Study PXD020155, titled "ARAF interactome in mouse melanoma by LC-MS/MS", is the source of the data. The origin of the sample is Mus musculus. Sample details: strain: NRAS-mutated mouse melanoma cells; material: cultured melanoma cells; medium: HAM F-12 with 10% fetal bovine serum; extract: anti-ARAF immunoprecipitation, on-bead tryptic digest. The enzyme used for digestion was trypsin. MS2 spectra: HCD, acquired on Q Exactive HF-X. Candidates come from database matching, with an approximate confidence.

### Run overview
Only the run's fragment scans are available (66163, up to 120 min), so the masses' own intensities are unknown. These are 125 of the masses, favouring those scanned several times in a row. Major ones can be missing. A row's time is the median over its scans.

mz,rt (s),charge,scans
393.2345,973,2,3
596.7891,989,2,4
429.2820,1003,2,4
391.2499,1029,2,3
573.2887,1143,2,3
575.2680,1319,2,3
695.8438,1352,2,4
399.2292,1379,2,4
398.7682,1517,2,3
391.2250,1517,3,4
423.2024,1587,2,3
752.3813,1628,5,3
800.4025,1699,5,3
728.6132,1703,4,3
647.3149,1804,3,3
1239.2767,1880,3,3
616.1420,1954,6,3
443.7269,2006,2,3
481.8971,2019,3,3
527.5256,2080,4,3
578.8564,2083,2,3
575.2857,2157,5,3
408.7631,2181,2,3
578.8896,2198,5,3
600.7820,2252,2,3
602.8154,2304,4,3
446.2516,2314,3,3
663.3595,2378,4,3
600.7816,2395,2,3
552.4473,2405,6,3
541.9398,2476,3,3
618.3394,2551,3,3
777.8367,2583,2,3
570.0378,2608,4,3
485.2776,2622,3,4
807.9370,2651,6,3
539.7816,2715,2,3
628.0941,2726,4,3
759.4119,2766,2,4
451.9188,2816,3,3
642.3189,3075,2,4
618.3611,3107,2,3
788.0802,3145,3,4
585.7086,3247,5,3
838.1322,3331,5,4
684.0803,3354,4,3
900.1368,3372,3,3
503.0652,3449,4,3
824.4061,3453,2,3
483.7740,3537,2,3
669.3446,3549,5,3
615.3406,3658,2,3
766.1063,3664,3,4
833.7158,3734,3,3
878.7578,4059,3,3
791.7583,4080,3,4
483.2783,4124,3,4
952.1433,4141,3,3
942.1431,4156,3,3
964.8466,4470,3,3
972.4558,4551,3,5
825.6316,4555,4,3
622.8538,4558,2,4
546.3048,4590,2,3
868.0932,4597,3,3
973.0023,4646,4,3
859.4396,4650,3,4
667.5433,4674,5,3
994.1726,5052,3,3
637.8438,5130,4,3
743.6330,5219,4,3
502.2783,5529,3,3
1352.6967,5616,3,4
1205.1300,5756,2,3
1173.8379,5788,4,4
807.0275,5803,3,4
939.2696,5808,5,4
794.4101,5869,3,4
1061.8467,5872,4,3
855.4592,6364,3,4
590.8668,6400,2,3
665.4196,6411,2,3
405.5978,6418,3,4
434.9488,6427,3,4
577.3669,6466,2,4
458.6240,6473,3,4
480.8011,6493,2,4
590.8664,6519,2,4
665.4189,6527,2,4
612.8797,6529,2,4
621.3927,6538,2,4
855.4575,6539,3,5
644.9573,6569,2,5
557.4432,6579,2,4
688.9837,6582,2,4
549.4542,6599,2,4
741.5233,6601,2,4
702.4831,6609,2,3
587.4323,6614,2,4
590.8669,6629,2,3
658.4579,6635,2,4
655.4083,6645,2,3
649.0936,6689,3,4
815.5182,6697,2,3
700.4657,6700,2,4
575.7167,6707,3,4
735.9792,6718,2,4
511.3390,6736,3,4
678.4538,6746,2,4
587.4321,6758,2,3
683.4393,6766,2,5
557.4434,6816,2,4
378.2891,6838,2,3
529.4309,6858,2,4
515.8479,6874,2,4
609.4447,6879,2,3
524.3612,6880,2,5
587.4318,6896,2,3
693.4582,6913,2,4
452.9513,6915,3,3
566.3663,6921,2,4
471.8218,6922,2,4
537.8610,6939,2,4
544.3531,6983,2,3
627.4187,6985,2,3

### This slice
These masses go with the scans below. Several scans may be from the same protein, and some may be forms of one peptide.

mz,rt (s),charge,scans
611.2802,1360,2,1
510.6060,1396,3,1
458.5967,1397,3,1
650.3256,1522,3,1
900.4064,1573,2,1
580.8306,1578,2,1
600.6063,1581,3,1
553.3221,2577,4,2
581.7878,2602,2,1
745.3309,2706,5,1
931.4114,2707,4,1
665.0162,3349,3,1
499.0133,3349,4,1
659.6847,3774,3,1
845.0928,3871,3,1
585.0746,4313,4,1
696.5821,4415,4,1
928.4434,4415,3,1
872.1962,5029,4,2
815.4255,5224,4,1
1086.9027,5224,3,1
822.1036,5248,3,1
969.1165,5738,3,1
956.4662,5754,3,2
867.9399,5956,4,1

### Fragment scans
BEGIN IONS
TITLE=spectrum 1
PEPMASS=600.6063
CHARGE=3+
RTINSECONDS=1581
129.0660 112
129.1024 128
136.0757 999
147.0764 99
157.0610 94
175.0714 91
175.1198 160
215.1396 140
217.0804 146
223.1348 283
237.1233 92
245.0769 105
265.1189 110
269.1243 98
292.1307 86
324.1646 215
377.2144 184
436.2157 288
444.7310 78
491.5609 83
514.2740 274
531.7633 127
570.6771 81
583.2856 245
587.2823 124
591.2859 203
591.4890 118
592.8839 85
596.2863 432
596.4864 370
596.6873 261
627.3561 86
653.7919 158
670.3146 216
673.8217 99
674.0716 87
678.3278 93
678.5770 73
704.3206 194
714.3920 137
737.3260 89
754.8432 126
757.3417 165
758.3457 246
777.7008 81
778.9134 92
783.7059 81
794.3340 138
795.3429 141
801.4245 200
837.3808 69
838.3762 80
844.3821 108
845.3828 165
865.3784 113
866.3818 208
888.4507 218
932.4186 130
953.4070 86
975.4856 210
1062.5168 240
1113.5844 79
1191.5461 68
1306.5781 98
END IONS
Identified fragments: b2 (129.0660), imm. Y (136.0757), int. SS-CO (147.0764), int. SS-H2O (157.0610), int. SS (175.0714), y1 (175.1198), int. TD (217.0804), int. YT-CO (237.1233), int. DE (245.0769), int. YT (265.1189), b3 (292.1307), y3 (377.2144), y8-NH3++ (436.2157), y8++ (444.7310), y4 (514.2740), y10++ (531.7633), y11-H2O++ (587.2823), y11++ (596.2863), y5 (627.3561), y12++ (653.7919), y13++ (704.3206), y6 (714.3920), y14++ (754.8432), y7 (801.4245), y8 (888.4507), y9 (975.4856), y10 (1062.5168), y11 (1191.5461), y12 (1306.5781)
Proposed peptides:
  AGYTTDESSSSSLHTTR (high)

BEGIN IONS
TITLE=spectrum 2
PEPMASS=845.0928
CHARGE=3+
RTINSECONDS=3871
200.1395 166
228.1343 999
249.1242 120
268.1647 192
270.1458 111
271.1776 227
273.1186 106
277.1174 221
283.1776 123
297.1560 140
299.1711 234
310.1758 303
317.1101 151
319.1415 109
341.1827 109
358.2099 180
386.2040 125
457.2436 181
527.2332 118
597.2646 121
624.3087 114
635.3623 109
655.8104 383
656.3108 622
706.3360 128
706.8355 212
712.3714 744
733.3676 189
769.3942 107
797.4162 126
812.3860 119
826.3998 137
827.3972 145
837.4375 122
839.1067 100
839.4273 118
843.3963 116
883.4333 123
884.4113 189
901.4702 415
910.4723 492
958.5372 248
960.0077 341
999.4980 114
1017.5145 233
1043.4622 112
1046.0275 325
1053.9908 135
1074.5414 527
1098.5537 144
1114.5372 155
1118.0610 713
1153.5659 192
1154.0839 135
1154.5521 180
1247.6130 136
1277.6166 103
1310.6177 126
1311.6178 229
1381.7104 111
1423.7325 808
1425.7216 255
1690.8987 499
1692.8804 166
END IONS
Identified fragments: a3 (200.1395), b3 (228.1343), int. PGL (268.1647), a4 (271.1776), int. ASGG (273.1186), b4 (299.1711), y2 (310.1758), int. SGGD (317.1101), a5 (358.2099), b5 (386.2040), y3 (457.2436), b8-H2O (597.2646), y13++ (712.3714), y15++ (797.4162), b18-NH3++ (837.4375), parent-NH3+++ (839.4273), b10 (843.3963), y17-H2O++ (901.4702), y17++ (910.4723), y18++ (960.0077), y9 (999.4980), y19++ (1017.5145), y20++ (1046.0275), y21++ (1074.5414), y10 (1098.5537), y22++ (1118.0610), y23++ (1153.5659), y13 (1423.7325), b18 (1690.8987)
Proposed peptides:
  GGLASGGDVEPGLPVEVRGSNGAFYK (high)

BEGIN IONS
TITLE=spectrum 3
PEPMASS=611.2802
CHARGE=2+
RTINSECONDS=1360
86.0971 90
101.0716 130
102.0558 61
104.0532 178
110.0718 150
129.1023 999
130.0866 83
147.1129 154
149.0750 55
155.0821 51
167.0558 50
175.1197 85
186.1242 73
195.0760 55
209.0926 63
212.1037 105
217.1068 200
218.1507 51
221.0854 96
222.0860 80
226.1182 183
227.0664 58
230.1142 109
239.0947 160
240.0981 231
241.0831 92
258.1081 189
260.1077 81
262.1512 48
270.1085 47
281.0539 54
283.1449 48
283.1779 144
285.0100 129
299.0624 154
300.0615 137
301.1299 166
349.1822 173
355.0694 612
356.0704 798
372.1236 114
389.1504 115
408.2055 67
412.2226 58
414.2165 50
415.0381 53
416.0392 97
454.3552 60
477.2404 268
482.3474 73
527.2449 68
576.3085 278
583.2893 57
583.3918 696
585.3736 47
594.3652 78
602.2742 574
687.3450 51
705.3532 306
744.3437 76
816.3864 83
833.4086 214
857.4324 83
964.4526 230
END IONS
Identified fragments: a1 (101.0716), imm. E (102.0558), imm. M (104.0532), y1 (175.1197), a2 (230.1142), b2-H2O (240.0981), b2-NH3 (241.0831), b2 (258.1081), y2 (262.1512), y3 (349.1822), b3-NH3 (372.1236), b3 (389.1504), y7-H2O++ (408.2055), y4 (477.2404), y5 (576.3085), parent-H2O++ (602.2742), y6-H2O (687.3450), y6 (705.3532), y7-NH3 (816.3864), y7 (833.4086), y8 (964.4526)
Proposed peptides:
  QEMQEVQSSR (high)

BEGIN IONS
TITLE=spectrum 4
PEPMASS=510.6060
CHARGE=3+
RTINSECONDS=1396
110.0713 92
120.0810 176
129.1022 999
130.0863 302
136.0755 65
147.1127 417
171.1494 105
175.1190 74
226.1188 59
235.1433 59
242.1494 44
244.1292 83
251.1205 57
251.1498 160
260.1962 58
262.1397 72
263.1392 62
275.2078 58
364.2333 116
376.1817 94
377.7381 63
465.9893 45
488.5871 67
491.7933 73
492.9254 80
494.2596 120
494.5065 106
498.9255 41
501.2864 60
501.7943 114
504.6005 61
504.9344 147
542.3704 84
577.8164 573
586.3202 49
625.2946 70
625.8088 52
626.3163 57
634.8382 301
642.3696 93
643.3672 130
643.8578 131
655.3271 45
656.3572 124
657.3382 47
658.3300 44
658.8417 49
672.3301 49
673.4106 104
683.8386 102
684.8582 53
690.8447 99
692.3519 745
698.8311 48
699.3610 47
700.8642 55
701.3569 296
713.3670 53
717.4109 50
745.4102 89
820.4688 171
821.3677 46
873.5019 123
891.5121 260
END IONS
Identified fragments: y1-H2O (129.1022), y1-NH3 (130.0863), y1 (147.1127), b3-H2O (226.1188), b3 (244.1292), y2 (262.1397), y3 (376.1817), b7++ (377.7381), b9++ (491.7933), parent-H2O+++ (504.6005), parent-NH3+++ (504.9344), b11++ (577.8164), b12++ (634.8382), b13-NH3++ (683.8386), y12-NH3++ (684.8582), b13++ (692.3519)
Proposed peptides:
  SGVVRVRVEGDNDK (fairly high)

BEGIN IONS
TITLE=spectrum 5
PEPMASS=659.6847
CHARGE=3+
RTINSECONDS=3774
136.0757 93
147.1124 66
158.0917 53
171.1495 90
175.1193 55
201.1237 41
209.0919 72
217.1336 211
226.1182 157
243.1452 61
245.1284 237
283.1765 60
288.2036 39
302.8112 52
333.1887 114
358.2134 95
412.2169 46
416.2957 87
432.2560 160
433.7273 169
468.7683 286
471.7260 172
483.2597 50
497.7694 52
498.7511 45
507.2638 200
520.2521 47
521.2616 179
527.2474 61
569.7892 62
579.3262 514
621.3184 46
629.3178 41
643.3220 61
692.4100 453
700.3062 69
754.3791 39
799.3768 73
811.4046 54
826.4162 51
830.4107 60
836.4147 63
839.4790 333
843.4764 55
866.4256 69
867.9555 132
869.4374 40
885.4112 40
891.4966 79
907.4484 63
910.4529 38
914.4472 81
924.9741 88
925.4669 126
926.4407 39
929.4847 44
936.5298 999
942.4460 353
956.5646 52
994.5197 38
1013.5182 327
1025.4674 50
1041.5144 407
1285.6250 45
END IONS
Identified fragments: y1-NH3 (158.0917), y1 (175.1193), int. PF-CO (217.1336), b2-NH3 (226.1182), b2 (243.1452), int. PF (245.1284), y3 (333.1887), int. PFI (358.2134), y4 (432.2560), y8++ (468.7683), b8++ (471.7260), b9++ (521.2616), b10++ (569.7892), y5 (579.3262), b11++ (643.3220), y6 (692.4100), int. PREEGM (700.3062), b6 (754.3791), b7 (811.4046), y7 (839.4790), y15++ (867.9555), a8 (914.4472), y16++ (924.9741), y8 (936.5298), b8 (942.4460), a9 (1013.5182), b9 (1041.5144), b11 (1285.6250)
Proposed peptides:
  KNPREEGMVPFIFVGTR (high)

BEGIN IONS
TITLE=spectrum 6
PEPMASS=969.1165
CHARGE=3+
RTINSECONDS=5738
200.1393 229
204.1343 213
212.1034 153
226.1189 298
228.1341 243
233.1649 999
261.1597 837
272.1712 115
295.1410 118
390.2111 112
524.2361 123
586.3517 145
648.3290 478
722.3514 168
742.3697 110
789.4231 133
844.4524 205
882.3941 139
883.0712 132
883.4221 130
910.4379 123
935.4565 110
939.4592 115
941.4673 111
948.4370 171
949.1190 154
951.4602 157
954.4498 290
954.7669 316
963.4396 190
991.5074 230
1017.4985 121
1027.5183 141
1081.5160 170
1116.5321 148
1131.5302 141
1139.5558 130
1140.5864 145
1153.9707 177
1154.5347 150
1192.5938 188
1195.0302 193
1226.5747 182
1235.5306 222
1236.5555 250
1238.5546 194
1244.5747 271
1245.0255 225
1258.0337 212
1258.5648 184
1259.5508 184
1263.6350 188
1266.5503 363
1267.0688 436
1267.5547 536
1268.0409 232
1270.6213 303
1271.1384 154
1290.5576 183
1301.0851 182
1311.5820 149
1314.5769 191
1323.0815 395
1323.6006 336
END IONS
Identified fragments: y2 (204.1343), int. IGG (228.1341), a2 (233.1649), b2 (261.1597), y3 (390.2111), y11++ (722.3514), y22+++ (882.3941), parent-NH3+++ (963.4396), y9-NH3 (1226.5747), y21-NH3++ (1258.0337), b21++ (1258.5648), y21++ (1266.5503), y22-NH3++ (1314.5769), y22++ (1323.0815)
Proposed peptides:
  LFIGGLSFETTEESLRNYYEQWGK and a calcium ion in place of two protons (+37.947 Da), position not fixed by the fragments (low)

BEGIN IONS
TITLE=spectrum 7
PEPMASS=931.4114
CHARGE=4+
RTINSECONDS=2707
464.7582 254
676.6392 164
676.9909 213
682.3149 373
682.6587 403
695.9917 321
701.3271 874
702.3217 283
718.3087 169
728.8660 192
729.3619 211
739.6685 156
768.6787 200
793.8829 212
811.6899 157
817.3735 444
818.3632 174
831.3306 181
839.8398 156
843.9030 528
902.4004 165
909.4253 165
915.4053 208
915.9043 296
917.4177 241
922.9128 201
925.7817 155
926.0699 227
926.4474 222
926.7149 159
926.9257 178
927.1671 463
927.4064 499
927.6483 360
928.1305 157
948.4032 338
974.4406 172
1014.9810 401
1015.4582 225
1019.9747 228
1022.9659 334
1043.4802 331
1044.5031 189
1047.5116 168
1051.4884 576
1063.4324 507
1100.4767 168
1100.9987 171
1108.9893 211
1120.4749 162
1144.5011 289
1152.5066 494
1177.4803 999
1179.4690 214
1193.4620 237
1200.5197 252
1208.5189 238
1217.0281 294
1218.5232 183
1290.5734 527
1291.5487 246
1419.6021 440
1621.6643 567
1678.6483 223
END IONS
Identified fragments: y7++ (464.7582), y17+++ (682.3149), y18+++ (701.3271), b6 (718.3087), y12++ (728.8660), y12++ isotope (729.3619), y19+++ (739.6685), y20+++ (768.6787), y21+++ (811.6899), b7 (817.3735), b16-NH3++ (831.3306), b16++ (839.8398), y14++ (843.9030), parent-CH4SO++++ (915.4053), y15++ (917.4177), parent-H2O++++ (926.9257), parent-NH3++++ (927.1671), b8 (948.4032), y16++ (974.4406), y17++ (1022.9659), y18++ (1051.4884), b9 (1063.4324), y19-NH3++ (1100.4767), y19++ (1108.9893), b10 (1120.4749), y20++ (1152.5066), b11 (1177.4803), y21-NH3++ (1208.5189), y21++ (1217.0281), b12 (1290.5734), b13 (1419.6021), b15 (1621.6643)
Proposed peptides:
  TDEDRTVMDGGLESDGPNM(ox)TENGLEDESRPQRR (high)

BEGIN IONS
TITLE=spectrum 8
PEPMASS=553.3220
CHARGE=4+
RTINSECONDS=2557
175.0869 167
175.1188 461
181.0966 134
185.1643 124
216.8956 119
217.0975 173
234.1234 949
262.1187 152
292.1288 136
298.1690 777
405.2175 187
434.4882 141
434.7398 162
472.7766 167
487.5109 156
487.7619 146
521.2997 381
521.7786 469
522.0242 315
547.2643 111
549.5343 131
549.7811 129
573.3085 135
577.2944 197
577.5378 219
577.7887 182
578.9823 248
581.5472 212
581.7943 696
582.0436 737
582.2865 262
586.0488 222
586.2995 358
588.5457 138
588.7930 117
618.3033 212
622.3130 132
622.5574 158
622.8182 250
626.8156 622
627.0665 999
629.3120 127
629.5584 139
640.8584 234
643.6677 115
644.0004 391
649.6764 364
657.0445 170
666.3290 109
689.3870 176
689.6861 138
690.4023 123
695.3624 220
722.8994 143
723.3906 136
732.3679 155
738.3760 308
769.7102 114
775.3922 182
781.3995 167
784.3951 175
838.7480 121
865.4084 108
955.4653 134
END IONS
Identified fragments: y1 (175.1188), y9++ (472.7766), y10++ (521.2997), y13++ (640.8584), y20+++ (657.0445), y14++ (689.3870)
Proposed peptides:
  AAVGPARLPPPAAPPPAPPPGRR (fairly high)

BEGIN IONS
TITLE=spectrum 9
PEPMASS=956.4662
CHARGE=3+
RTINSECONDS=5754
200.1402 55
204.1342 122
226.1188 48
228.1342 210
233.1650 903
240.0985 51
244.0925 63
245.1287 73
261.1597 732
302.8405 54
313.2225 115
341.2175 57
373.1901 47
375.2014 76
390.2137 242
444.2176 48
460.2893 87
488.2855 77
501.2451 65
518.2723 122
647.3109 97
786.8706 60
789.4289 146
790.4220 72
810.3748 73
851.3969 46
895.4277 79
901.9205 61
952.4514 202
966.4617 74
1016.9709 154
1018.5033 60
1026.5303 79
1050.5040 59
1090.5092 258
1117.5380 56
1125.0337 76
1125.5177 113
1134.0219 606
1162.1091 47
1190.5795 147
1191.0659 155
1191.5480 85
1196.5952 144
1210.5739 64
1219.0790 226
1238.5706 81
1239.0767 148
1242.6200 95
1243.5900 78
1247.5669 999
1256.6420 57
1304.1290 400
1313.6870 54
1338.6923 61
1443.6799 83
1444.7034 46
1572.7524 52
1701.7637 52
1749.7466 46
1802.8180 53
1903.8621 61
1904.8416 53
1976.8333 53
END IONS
Identified fragments: y2 (204.1342), int. IGG (228.1342), a2 (233.1650), b2 (261.1597), int. IGGL (341.2175), y3-NH3 (373.1901), int. FIGG (375.2014), y3 (390.2137), a5 (460.2893), b5 (488.2855), y4-NH3 (501.2451), y4 (518.2723), y5 (647.3109), y12++ (786.8706), y6 (810.3748), y13++ (851.3969), y14++ (901.9205), y15++ (952.4514), y16++ (1016.9709), y17++ (1090.5092), y18-NH3++ (1125.5177), y18++ (1134.0219), y19++ (1190.5795), y20-NH3++ (1210.5739), y20++ (1219.0790), y21-H2O++ (1238.5706), y21-NH3++ (1239.0767), y9 (1243.5900), y21++ (1247.5669), y22++ (1304.1290), y11 (1443.6799), y12 (1572.7524), y13 (1701.7637), y14 (1802.8180), y15 (1903.8621)
Proposed peptides:
  LFIGGLSFETTEESLRNYYEQWGK (high)

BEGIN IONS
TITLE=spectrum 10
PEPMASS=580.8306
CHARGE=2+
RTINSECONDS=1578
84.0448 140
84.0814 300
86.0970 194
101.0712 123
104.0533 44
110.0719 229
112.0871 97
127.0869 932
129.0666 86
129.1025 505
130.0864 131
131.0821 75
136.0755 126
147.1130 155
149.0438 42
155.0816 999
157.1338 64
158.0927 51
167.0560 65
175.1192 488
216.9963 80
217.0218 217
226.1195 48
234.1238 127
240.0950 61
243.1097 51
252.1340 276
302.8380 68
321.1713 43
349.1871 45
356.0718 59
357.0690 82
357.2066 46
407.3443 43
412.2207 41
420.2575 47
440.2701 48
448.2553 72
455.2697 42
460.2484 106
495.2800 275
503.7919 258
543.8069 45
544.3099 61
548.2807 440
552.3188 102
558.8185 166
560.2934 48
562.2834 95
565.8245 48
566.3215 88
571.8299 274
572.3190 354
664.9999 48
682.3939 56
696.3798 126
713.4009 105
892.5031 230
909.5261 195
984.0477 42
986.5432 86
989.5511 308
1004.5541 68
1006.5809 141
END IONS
Identified fragments: imm. R-NH3 (112.0871), a2 (127.0869), b2 (155.0816), y1-NH3 (158.0927), y1 (175.1192), b3-H2O (234.1238), b3 (252.1340), b4 (349.1871), y6++ (357.2066), a5 (420.2575), b5 (448.2553), y8++ (455.2697), y4 (460.2484), y9-NH3++ (495.2800), y9++ (503.7919), y10-NH3++ (543.8069), y10++ (552.3188), parent-H2O++ (571.8299), parent-NH3++ (572.3190), y6-NH3 (696.3798), y6 (713.4009), y8-NH3 (892.5031), y8 (909.5261), b10 (986.5432), y9-NH3 (989.5511), y9 (1006.5809)
Proposed peptides:
  GPPPVPRPTSR (high)

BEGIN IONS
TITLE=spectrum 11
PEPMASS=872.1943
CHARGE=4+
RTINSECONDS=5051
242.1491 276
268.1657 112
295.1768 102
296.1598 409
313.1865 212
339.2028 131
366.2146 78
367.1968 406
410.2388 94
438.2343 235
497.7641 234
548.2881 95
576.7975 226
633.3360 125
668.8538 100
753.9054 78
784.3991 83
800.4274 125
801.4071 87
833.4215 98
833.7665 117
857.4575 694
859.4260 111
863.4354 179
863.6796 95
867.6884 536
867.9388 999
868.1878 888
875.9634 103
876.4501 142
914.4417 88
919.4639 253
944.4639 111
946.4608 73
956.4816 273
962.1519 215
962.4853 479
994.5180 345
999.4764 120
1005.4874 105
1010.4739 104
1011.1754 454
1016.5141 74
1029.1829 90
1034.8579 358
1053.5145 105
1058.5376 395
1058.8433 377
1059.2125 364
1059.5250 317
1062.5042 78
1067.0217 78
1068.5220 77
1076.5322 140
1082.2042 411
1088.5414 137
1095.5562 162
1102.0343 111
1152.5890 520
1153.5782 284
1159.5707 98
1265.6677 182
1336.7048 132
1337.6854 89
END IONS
Identified fragments: b2 (242.1491), b3-H2O (295.1768), b3-NH3 (296.1598), b3 (313.1865), b4-H2O (366.2146), b4-NH3 (367.1968), b5-NH3 (438.2343), y9++ (497.7641), y10++ (548.2881), y11++ (576.7975), y12++ (633.3360), y13++ (668.8538), y15++ (753.9054), y22+++ (784.3991), y7 (800.4274), y23+++ (833.4215), y8 (857.4575), b8 (859.4260), parent-H2O++++ (867.6884), parent-NH3++++ (867.9388), parent-NH3++++ isotope (868.1878), y17++ (875.9634), y24+++ (876.4501), y25+++ (919.4639), y26+++ (962.1519), y26+++ isotope (962.4853), y9 (994.5180), b18-NH3++ (1010.4739), y27+++ (1011.1754), y28+++ (1034.8579), y29+++ (1058.5376), b19-NH3++ (1067.0217), y30+++ (1082.2042), y10 (1095.5562), b20-H2O++ (1102.0343), y11 (1152.5890), y12 (1265.6677), y13 (1336.7048)
Proposed peptides:
  QLAAAFQEEFTVREDLMGLAIGTHGANIQQAR (high)

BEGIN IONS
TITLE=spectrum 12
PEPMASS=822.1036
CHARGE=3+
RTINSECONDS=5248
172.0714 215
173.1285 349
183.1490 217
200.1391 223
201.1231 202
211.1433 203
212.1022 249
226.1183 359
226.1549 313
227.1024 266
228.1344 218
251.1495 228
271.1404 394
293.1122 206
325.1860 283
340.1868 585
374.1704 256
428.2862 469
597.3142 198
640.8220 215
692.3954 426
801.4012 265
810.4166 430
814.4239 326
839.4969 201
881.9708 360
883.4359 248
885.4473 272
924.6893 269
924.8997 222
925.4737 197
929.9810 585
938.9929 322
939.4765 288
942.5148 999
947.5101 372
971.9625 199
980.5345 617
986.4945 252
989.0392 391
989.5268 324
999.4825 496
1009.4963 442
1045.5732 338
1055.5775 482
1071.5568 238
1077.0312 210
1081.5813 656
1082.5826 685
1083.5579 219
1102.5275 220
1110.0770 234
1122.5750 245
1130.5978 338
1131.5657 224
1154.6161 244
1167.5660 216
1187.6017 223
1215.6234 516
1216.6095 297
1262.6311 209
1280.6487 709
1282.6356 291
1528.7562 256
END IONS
Identified fragments: a2 (183.1490), b2 (211.1433), b13++ (640.8220), b16-H2O++ (801.4012), b16++ (810.4166), b19-H2O++ (929.9810), b19++ (938.9929), b10 (1009.4963), b11 (1122.5750), b23++ (1130.5978), b13-H2O (1262.6311), b13 (1280.6487)
Proposed peptides:
  LPKGPSENGELSAPLELGSLVNGVS (fairly high)

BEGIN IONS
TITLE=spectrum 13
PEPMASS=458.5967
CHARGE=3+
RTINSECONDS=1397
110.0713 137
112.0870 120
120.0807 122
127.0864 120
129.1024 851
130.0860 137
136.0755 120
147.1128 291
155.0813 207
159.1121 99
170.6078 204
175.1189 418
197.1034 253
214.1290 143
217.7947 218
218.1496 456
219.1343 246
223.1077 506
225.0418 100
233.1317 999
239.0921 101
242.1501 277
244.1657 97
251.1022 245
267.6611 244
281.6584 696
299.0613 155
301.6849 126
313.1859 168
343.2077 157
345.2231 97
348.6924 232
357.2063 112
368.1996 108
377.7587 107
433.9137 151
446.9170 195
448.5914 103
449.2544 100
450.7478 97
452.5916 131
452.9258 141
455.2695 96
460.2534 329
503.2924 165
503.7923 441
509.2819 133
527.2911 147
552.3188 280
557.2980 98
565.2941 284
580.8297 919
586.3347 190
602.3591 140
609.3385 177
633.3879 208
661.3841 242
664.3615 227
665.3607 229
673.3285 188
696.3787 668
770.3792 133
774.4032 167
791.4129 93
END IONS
Relative to scan 10, this peptide measures about 213.12 Da heavier. The peaks in common include that scan's y1, y4, y6++, y8++, y9++ and y10++. Moved by the same mass: scan 10's b2 to 368.1996 (b4 here), b5 to 661.3841 (b7 here).
Identified fragments: imm. R-NH3 (112.0870), int. GP-CO (127.0864), int. GP (155.0813), y1 (175.1189), b2-NH3 (197.1034), b2 (214.1290), b5++ (233.1317), b6++ (281.6584), y6-NH3++ (348.6924), y6++ (357.2063), b4 (368.1996), b9-NH3++ (449.2544), parent-H2O+++ (452.5916), parent-NH3+++ (452.9258), y8++ (455.2695), y4 (460.2534), y9++ (503.7923), y10++ (552.3188), y11++ (580.8297), b7 (661.3841), y6-NH3 (696.3787)
Proposed peptides:
  GRGPPPVPRPTSR (high)

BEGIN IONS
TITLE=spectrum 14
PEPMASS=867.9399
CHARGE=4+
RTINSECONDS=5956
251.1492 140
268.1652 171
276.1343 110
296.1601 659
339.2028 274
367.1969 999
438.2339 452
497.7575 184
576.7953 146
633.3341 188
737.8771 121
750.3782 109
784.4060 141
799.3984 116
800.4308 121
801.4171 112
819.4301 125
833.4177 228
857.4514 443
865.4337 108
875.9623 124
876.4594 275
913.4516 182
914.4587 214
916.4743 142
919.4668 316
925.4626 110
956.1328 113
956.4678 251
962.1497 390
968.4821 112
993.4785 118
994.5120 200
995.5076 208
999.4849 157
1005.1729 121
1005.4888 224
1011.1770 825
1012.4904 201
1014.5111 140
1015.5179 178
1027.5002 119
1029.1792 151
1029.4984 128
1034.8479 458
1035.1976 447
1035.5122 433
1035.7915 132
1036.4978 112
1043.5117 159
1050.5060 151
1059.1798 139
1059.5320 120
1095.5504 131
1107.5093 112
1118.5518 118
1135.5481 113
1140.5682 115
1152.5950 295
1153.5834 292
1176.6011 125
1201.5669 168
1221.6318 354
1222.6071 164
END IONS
Against scan 11, this peptide measures about 17.02 Da lighter. The peaks in common include that scan's y12++, y17++, y22+++, y24+++, y25+++, y26+++, y27+++ and y28+++. Moved by the same mass: scan 11's b3 to 296.1601.
Identified fragments: a3 (268.1652), int. FQ (276.1343), b3 (296.1601), a4 (339.2028), b4 (367.1969), b5 (438.2339), y9++ (497.7575), y11++ (576.7953), y12++ (633.3341), b13++ (737.8771), y22+++ (784.4060), y7 (800.4308), y16++ (819.4301), y8 (857.4514), y17++ (875.9623), y24+++ (876.4594), y25+++ (919.4668), y26+++ (962.1497), y9 (994.5120), y9 isotope (995.5076), y27+++ (1011.1770), y28+++ (1034.8479), y10 (1095.5504), y11-NH3 (1135.5481), y11 (1152.5950), b11-H2O (1201.5669)
Proposed peptides:
  (pyro)-QLAAAFQEEFTVREDLMGLAIGTHGANIQQAR (high)

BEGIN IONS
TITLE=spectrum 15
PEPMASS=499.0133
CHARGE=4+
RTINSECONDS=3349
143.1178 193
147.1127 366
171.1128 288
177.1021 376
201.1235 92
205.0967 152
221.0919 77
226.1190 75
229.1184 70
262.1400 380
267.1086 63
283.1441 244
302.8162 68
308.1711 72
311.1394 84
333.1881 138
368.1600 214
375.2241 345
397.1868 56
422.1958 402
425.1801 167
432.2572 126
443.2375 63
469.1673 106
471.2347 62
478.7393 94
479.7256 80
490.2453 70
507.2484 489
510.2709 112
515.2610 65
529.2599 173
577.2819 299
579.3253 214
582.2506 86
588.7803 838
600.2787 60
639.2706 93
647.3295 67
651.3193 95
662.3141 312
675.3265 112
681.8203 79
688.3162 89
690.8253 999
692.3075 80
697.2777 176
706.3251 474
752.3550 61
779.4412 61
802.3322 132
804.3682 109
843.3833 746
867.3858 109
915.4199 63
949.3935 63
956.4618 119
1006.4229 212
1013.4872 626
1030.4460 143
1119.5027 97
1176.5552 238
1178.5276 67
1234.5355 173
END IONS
Relative to scan 5, the neutral mass is about 15.99 Da heavier. The peaks in common include that scan's y3, y4 and y5. Moved by the same mass, divided by the ion's charge: scan 5's b8++ to 479.7256, b9++ to 529.2599, b11++ to 651.3193.
Identified fragments: b2-NH3 (226.1190), y3 (333.1881), y4 (432.2572), b8++ (479.7256), b9++ (529.2599), y5 (579.3253), b11++ (651.3193)
Proposed peptides:
  KNPREEGM(ox)VPFIFVGTR (fairly high)
Probable co-eluting peptide: LGFYGLHESDLDK, charge 3, m/z 498.58; its peaks: y1 (147.1127), b2 (171.1128), y2 (262.1400), y3 (375.2241), y5 (577.2819), y6 (706.3251), y7 (843.3833), y9 (1013.4872), y10 (1176.5552)

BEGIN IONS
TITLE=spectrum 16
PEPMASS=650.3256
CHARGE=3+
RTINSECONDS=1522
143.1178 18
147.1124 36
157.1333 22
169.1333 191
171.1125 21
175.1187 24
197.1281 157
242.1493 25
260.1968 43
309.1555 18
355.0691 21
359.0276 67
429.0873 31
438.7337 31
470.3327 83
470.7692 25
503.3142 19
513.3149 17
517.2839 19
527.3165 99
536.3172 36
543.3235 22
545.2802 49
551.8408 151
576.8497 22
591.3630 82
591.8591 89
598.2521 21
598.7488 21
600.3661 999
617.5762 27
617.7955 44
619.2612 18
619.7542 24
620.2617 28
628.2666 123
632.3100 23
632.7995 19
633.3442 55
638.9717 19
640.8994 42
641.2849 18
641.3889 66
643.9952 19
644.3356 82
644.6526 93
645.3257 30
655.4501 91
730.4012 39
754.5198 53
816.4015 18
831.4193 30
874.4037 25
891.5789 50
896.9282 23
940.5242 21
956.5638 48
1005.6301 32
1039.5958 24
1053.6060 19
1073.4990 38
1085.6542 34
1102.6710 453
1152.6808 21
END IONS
Identified fragments: a2 (157.1333), y1 (175.1187), y8++ (438.7337), y5-NH3 (545.2802), y6-NH3 (632.3100), y11++ (632.7995), parent-NH3+++ (644.6526), b7 (816.4015), y15-NH3++ (874.4037), b9 (1073.4990)
Proposed peptides:
  ALSRQEMQEVQSSRSGR (fairly high)
Probable co-eluting peptide: VPPNHVGKPLLK, charge 2, m/z 649.90; its peaks: y1 (147.1124), b2 (197.1281), y2 (260.1968), y4 (470.3327), y6 (655.4501), y7 (754.5198), y8 (891.5789), b10 (1039.5958), y10 (1102.6710), b11 (1152.6808)

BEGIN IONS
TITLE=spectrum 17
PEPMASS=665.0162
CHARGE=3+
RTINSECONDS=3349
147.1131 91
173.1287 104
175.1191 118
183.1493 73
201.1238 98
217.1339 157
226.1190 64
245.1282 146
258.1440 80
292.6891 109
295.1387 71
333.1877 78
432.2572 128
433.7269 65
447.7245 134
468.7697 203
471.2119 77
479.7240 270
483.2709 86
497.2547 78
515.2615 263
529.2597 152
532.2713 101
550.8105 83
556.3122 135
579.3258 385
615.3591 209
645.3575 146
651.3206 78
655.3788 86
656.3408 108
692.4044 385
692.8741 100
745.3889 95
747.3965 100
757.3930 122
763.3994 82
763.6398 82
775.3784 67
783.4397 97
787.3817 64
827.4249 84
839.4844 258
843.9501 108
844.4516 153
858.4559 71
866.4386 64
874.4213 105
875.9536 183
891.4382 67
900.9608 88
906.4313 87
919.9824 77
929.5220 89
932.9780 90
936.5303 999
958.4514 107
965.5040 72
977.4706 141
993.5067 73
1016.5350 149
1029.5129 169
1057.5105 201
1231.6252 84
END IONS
Same neutral mass as scan 15, in a different charge state and at about the same time. The peaks in common include scan 15's b8++, b9++, b11++, y3, y4 and y5.
Identified fragments: y1 (175.1191), int. PF-CO (217.1339), b2-NH3 (226.1190), int. PF (245.1282), int. VGT (258.1440), y3 (333.1877), y4 (432.2572), y8++ (468.7697), b8-NH3++ (471.2119), b8++ (479.7240), b9++ (529.2597), y5 (579.3258), b11++ (651.3206), y6 (692.4044), y14++ (827.4249), y7 (839.4844), y15-CH4SO++ (843.9501), y15-CH4SO++ isotope (844.4516), y15++ (875.9536), b16-H2O++ (900.9608), y16++ (932.9780), y8 (936.5303), b8 (958.4514), b9-CH4SO (993.5067), a9 (1029.5129), b9 (1057.5105)
Proposed peptides:
  KNPREEGM(ox)VPFIFVGTR (high)

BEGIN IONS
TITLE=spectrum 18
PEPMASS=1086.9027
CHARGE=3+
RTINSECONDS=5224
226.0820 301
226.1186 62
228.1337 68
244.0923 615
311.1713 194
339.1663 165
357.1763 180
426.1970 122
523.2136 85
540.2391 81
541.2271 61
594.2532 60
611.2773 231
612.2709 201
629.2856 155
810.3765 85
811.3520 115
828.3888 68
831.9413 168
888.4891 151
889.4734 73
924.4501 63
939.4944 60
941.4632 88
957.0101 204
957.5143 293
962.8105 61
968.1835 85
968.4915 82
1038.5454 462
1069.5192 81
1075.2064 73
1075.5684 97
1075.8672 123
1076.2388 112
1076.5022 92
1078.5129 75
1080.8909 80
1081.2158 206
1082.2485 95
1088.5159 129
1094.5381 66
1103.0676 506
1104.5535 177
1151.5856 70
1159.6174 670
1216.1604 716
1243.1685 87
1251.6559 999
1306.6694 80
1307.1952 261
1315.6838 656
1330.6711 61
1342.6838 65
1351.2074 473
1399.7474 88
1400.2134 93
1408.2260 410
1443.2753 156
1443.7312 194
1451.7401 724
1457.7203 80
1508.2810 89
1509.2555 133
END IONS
Identified fragments: b2-H2O (226.0820), int. NI (228.1337), b2 (244.0923), b3-H2O (339.1663), b3 (357.1763), b4-H2O (426.1970), b5-H2O (540.2391), b5-NH3 (541.2271), b6-H2O (611.2773), b6-NH3 (612.2709), b6 (629.2856), b8-H2O (810.3765), b8-NH3 (811.3520), b8 (828.3888), y13++ (831.9413), y14++ (888.4891), b9-NH3 (924.4501), b9 (941.4632), y15++ (957.0101), y15++ isotope (957.5143), y16++ (1038.5454), parent-H2O+++ (1080.8909), parent-NH3+++ (1081.2158), y17-NH3++ (1094.5381), y17++ (1103.0676), y18++ (1159.6174), y19++ (1216.1604), y20-NH3++ (1243.1685), y20++ (1251.6559), y21-H2O++ (1306.6694), y21-NH3++ (1307.1952), y21++ (1315.6838), y22-NH3++ (1342.6838), y22++ (1351.2074), y23-NH3++ (1399.7474), y23++ (1408.2260), y24++ (1451.7401), y25++ (1508.2810)
Proposed peptides:
  ENISNAQALLEYHLSYLQEVEQLRLER (fairly high)

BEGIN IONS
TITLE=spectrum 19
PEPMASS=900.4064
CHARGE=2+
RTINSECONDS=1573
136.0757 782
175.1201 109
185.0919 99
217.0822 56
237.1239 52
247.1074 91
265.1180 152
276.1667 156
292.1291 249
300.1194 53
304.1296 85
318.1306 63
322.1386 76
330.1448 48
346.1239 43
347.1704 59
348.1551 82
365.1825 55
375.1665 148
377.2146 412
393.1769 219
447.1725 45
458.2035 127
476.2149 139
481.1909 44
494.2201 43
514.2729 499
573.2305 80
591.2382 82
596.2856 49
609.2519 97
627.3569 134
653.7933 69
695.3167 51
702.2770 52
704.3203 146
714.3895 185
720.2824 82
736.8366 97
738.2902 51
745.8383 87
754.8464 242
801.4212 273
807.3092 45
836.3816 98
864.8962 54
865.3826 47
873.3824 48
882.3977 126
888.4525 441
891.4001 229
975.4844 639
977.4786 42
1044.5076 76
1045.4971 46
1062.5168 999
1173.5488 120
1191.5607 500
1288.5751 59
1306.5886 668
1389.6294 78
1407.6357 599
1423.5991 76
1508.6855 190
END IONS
The same neutral mass as scan 1, at another charge and at about the same time. Recurring here: scan 1's y9, y10, y11, y11++, y12, y12++, y13++ and y14++.
Identified fragments: imm. Y (136.0757), y1 (175.1201), int. TD (217.0822), int. YT-CO (237.1239), int. YT-H2O (247.1074), int. YT (265.1180), y2 (276.1667), b3 (292.1291), int. TTD-H2O (300.1194), int. GYT-H2O (304.1296), int. TTD (318.1306), int. GYT (322.1386), int. TDE (346.1239), a4 (365.1825), b4-H2O (375.1665), y3 (377.2146), b4 (393.1769), int. TTDE (447.1725), b5-H2O (476.2149), int. YTTD (481.1909), b5 (494.2201), y4 (514.2729), b6-H2O (591.2382), y11++ (596.2856), b6 (609.2519), y5 (627.3569), y12++ (653.7933), y13-H2O++ (695.3167), y13++ (704.3203), y6 (714.3895), b7-H2O (720.2824), b7 (738.2902), y14-H2O++ (745.8383), y14++ (754.8464), y7 (801.4212), b8-H2O (807.3092), y15++ (836.3816), y8 (888.4525), parent-H2O++ (891.4001), y9 (975.4844), y10-H2O (1044.5076), y10-NH3 (1045.4971), y10 (1062.5168), y11-H2O (1173.5488), y11 (1191.5607), y12-H2O (1288.5751), y12 (1306.5886), y13-H2O (1389.6294), y13 (1407.6357), b14 (1423.5991), y14 (1508.6855)
Proposed peptides:
  AGYTTDESSSSSLHTTR (high)

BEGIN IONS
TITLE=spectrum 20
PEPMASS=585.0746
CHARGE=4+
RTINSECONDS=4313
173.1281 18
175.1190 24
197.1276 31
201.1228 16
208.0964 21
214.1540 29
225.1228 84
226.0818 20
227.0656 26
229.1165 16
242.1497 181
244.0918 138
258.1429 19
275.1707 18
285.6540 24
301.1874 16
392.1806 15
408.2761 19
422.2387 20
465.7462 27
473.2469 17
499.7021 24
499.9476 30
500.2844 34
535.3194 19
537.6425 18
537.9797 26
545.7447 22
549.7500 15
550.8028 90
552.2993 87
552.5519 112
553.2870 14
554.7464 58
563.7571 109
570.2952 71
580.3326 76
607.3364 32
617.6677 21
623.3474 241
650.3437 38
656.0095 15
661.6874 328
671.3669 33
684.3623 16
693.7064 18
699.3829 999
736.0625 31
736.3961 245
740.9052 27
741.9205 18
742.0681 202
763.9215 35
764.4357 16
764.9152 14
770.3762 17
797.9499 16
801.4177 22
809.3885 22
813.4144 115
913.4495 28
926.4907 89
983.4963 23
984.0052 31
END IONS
Identified fragments: y1 (175.1190), int. ID-CO (201.1228), a2 (214.1540), b2-NH3 (225.1228), int. ID (229.1165), b2 (242.1497), y6++ (285.6540), y9++ (465.7462), y5 (473.2469), y14+++ (499.9476), y14+++ isotope (500.2844), y15+++ (537.6425), y15+++ isotope (537.9797), y11++ (550.8028), y6-H2O (552.2993), y6 (570.2952), y16+++ (580.3326), y12++ (607.3364), y17+++ (623.3474), y18+++ (661.6874), y13++ (671.3669), y19+++ (699.3829), y14-NH3++ (740.9052), y20+++ (742.0681), y9-NH3 (913.4495)
Proposed peptides:
  LQIDEQLRQIGLGFRPPGSGR (high)
Probable co-eluting peptide: DQIYDIFQK, charge 2, m/z 585.30; its peaks: b2 (244.0918), y2 (275.1707), y3 (422.2387), y4 (535.3194), y6 (813.4144), y7 (926.4907)

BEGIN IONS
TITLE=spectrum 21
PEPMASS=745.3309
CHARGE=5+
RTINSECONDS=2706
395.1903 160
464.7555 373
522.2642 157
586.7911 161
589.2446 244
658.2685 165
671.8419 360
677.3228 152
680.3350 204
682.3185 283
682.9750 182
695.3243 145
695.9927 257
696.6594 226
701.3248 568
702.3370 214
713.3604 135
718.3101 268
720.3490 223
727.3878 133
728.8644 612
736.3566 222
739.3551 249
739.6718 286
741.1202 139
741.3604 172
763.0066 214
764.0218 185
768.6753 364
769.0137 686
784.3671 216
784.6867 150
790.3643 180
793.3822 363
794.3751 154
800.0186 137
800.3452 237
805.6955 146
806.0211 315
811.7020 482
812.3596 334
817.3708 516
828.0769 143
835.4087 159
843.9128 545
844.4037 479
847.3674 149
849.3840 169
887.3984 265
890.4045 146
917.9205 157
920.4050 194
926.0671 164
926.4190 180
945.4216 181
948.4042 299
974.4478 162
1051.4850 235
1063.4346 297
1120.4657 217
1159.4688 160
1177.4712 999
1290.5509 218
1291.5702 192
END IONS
The same neutral mass as scan 7, at another charge and at about the same time. Shared peaks include scan 7's y14++, y16++, y17+++, y18++, y18+++, y19+++, y20+++ and y21+++.
Identified fragments: y7++ (464.7555), y8++ (522.2642), y9++ (586.7911), b11++ (589.2446), y11++ (671.8419), y17+++ (682.3185), y18+++ (701.3248), b6 (718.3101), y12-NH3++ (720.3490), y12++ (728.8644), y19+++ (739.6718), y20+++ (768.6753), y20+++ isotope (769.0137), y13-H2O++ (784.3671), y13++ (793.3822), b7-NH3 (800.3452), y21+++ (811.7020), b7 (817.3708), y14-NH3++ (835.4087), y14++ (843.9128), y22+++ (849.3840), y24+++ (887.3984), b8 (948.4042), y16++ (974.4478), y18++ (1051.4850), b9 (1063.4346), b10 (1120.4657), b11-H2O (1159.4688), b11 (1177.4712), b12 (1290.5509)
Proposed peptides:
  TDEDRTVMDGGLESDGPNM(ox)TENGLEDESRPQRR (high)

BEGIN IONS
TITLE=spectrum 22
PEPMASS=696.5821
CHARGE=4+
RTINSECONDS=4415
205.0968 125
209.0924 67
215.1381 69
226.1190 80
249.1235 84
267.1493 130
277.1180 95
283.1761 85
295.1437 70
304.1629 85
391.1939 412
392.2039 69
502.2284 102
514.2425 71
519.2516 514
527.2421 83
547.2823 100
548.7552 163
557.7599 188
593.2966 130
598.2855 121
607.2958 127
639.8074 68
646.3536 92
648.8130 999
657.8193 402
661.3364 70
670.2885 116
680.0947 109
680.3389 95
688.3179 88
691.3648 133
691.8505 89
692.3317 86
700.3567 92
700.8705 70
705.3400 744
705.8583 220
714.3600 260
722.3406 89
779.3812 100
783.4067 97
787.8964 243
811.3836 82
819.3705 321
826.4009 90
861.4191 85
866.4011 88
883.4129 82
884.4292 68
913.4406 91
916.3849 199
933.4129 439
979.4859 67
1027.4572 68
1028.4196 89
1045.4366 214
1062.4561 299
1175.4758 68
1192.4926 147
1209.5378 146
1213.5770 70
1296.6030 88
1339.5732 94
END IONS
Identified fragments: b2 (205.0968), int. TI (215.1381), int. FE-CO (249.1235), int. FF-CO (267.1493), int. FE (277.1180), int. FF (295.1437), b3 (304.1629), y3 (391.1939), b7++ (392.2039), y4-NH3 (502.2284), b9++ (514.2425), y4 (519.2516), b5 (547.2823), b10-H2O++ (548.7552), b10++ (557.7599), b11-H2O++ (598.2855), b11++ (607.2958), b6 (646.3536), b12-H2O++ (648.8130), b12++ (657.8193), y10-NH3++ (670.2885), parent-NH3++++ (692.3317), y5 (705.3400), b13-NH3++ (705.8583), b13++ (714.3600), b14-NH3++ (779.3812), b7 (783.4067), b14++ (787.8964), y6 (819.3705), y13-H2O++ (826.4009), b15++ (861.4191), y7-NH3 (916.3849), y7 (933.4129), y8-NH3 (1045.4366), y8 (1062.4561), y9-NH3 (1192.4926), y9 (1209.5378), b11 (1213.5770), b12-H2O (1296.6030), y10-NH3 (1339.5732)
Proposed peptides:
  GFVKDVHEDSVTIFFENNWQSER (high)

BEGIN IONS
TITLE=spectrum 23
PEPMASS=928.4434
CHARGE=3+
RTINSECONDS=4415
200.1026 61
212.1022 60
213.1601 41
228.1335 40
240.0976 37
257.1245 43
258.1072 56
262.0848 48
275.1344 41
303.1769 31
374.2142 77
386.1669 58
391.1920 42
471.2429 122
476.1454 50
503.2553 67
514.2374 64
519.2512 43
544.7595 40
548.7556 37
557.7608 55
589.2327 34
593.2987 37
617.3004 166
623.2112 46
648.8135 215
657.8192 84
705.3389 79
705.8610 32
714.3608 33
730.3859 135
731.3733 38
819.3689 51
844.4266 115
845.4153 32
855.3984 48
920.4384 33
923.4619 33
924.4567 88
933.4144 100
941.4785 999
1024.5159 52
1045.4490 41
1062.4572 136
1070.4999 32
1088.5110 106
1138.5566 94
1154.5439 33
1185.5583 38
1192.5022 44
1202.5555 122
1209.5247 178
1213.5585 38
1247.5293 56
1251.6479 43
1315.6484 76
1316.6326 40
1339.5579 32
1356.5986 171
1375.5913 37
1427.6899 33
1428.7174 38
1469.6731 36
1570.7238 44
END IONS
Same neutral mass as scan 22, at another charge and at about the same time. Shared peaks include that scan's b12++, b13++, y3, y4, y6, y7, y8 and y9.
Identified fragments: y3 (391.1920), y4 (519.2512), b10-H2O++ (548.7556), b10++ (557.7608), b12-H2O++ (648.8135), b12++ (657.8192), b13++ (714.3608), y6 (819.3689), y7 (933.4144), y8 (1062.4572), y9-NH3 (1192.5022), y9 (1209.5247), y10-NH3 (1339.5579), y10 (1356.5986), y11 (1469.6731), y12 (1570.7238)
Proposed peptides:
  GFVKDVHEDSVTIFFENNWQSER (high)

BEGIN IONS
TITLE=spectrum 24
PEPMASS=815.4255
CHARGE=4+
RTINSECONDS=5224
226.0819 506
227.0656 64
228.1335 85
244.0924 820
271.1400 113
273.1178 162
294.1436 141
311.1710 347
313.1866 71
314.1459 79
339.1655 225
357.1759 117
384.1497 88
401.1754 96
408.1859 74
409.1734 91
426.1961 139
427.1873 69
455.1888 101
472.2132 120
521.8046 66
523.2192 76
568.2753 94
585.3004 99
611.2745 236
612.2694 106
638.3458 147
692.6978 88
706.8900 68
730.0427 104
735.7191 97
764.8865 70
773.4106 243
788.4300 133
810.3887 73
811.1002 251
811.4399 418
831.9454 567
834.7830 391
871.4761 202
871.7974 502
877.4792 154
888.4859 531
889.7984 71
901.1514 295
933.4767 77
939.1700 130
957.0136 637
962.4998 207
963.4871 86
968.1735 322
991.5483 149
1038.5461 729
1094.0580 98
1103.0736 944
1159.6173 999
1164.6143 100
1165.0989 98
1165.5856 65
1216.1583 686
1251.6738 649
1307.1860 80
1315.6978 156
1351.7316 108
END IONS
The same neutral mass as scan 18, in a different charge state and at about the same time. Recurring here: that scan's y14++, y15++, y16++, y17++, y18++, y19++, y20++ and y21++.
Identified fragments: b2-H2O (226.0819), b2-NH3 (227.0656), int. NI (228.1335), b2 (244.0924), int. AQA (271.1400), int. SNA (273.1178), int. QAL (313.1866), int. NAQ (314.1459), b3-H2O (339.1655), b3 (357.1759), int. SNAQ (401.1754), b4-H2O (426.1961), b4-NH3 (427.1873), y8++ (521.8046), b6-H2O (611.2745), b6-NH3 (612.2694), y15+++ (638.3458), y16+++ (692.6978), y11++ (706.8900), y17+++ (735.7191), y18+++ (773.4106), y12++ (788.4300), b8-H2O (810.3887), y19+++ (811.1002), y19+++ isotope (811.4399), y13++ (831.9454), y20+++ (834.7830), y21+++ (877.4792), y14++ (888.4859), y22+++ (901.1514), y23+++ (939.1700), y15++ (957.0136), y24+++ (968.1735), y16++ (1038.5461), y17-H2O++ (1094.0580), y17++ (1103.0736), y18++ (1159.6173), b11-H2O (1165.5856), y19++ (1216.1583), y20++ (1251.6738), y21-NH3++ (1307.1860), y21++ (1315.6978)
Proposed peptides:
  ENISNAQALLEYHLSYLQEVEQLRLER (high)

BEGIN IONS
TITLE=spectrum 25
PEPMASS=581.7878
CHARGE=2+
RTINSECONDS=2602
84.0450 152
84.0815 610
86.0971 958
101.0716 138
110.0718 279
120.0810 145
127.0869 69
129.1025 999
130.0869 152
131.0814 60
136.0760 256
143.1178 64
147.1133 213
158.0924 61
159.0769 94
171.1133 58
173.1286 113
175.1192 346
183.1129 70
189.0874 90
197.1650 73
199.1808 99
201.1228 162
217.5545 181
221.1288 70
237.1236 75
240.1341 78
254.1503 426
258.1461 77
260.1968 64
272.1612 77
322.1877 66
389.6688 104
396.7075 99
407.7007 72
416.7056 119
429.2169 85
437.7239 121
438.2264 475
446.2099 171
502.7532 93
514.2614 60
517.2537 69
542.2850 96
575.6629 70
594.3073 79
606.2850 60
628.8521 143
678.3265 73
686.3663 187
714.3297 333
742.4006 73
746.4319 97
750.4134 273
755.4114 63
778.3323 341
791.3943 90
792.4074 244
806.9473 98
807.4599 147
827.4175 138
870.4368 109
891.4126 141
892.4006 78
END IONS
Identified fragments: imm. L/I (86.0971), imm. H (110.0718), imm. F (120.0810), a2 (131.0814), y1-NH3 (158.0924), b2 (159.0769), y1 (175.1192), b3-H2O (254.1503), b3 (272.1612), y2 (322.1877), y6++ (389.6688), y7++ (446.2099), y8++ (502.7532), y4-CH4SO (542.2850), y4 (606.2850), y6-CH4SO (714.3297), y6 (778.3323), y7-CH4SO (827.4175), y7 (891.4126)
Proposed peptides:
  ASLLGDM(ox)HFR (high)

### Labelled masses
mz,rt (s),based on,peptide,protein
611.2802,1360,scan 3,QEMQEVQSSR,Hnrnpa2b1
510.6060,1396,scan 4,SGVVRVRVEGDNDK,Fxr2
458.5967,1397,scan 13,GRGPPPVPRPTSR,Fxr2
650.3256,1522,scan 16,ALSRQEMQEVQSSRSGR,Hnrnpa2b1
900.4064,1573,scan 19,AGYTTDESSSSSLHTTR,Fxr2
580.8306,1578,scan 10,GPPPVPRPTSR,Fxr2
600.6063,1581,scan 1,AGYTTDESSSSSLHTTR,Fxr2
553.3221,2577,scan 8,AAVGPARLPPPAAPPPAPPPGRR,Fxr2
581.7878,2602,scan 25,ASLLGDM(ox)HFR,Fxr2
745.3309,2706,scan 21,TDEDRTVMDGGLESDGPNM(ox)TENGLEDESRPQRR,Fxr2
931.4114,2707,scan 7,TDEDRTVMDGGLESDGPNM(ox)TENGLEDESRPQRR,Fxr2
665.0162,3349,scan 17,KNPREEGM(ox)VPFIFVGTR,Fxr2
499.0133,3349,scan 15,KNPREEGM(ox)VPFIFVGTR,Fxr2
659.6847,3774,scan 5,KNPREEGMVPFIFVGTR,Fxr2
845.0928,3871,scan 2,GGLASGGDVEPGLPVEVRGSNGAFYK,Fxr2
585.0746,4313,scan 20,LQIDEQLRQIGLGFRPPGSGR,Fxr2
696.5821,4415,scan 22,GFVKDVHEDSVTIFFENNWQSER,Fxr2
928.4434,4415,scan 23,GFVKDVHEDSVTIFFENNWQSER,Fxr2
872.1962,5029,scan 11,QLAAAFQEEFTVREDLMGLAIGTHGANIQQAR,Fxr2
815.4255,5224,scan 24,ENISNAQALLEYHLSYLQEVEQLRLER,Fxr2
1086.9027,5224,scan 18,ENISNAQALLEYHLSYLQEVEQLRLER,Fxr2
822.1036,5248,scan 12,LPKGPSENGELSAPLELGSLVNGVS,Fxr2
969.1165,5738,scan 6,LFIGGLSFETTEESLRNYYEQWGK with a calcium ion in place of two protons (+37.947 Da) (unlocalised) (only a guess),"Hnrnpa2b1, if the peptide is right"
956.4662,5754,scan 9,LFIGGLSFETTEESLRNYYEQWGK,Hnrnpa2b1
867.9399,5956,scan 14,(pyro)-QLAAAFQEEFTVREDLMGLAIGTHGANIQQAR,Fxr2

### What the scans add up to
- Scans 1, 2, 4, 5, 7, 8, 10, 11, 12, 13, 14, 15, 17, 18, 19, 20, 21, 22, 23, 24 and 25: 14 peptides of FMR1 autosomal homolog 2 (Fxr2, A0A991EKZ2). These scans cover residues 28-50, 77-125, 266-275, 299-330, 396-474, 484-500, 566-578, 630-662 and 725-749 of its 749 residues.
- Scans 3, 9 and 16: 3 peptides of Heterogeneous nuclear ribonucleoproteins A2/B1 (Hnrnpa2b1, O88569). These scans cover residues 23-46 and 187-203 of its 353 residues. Scan 6 may belong here too.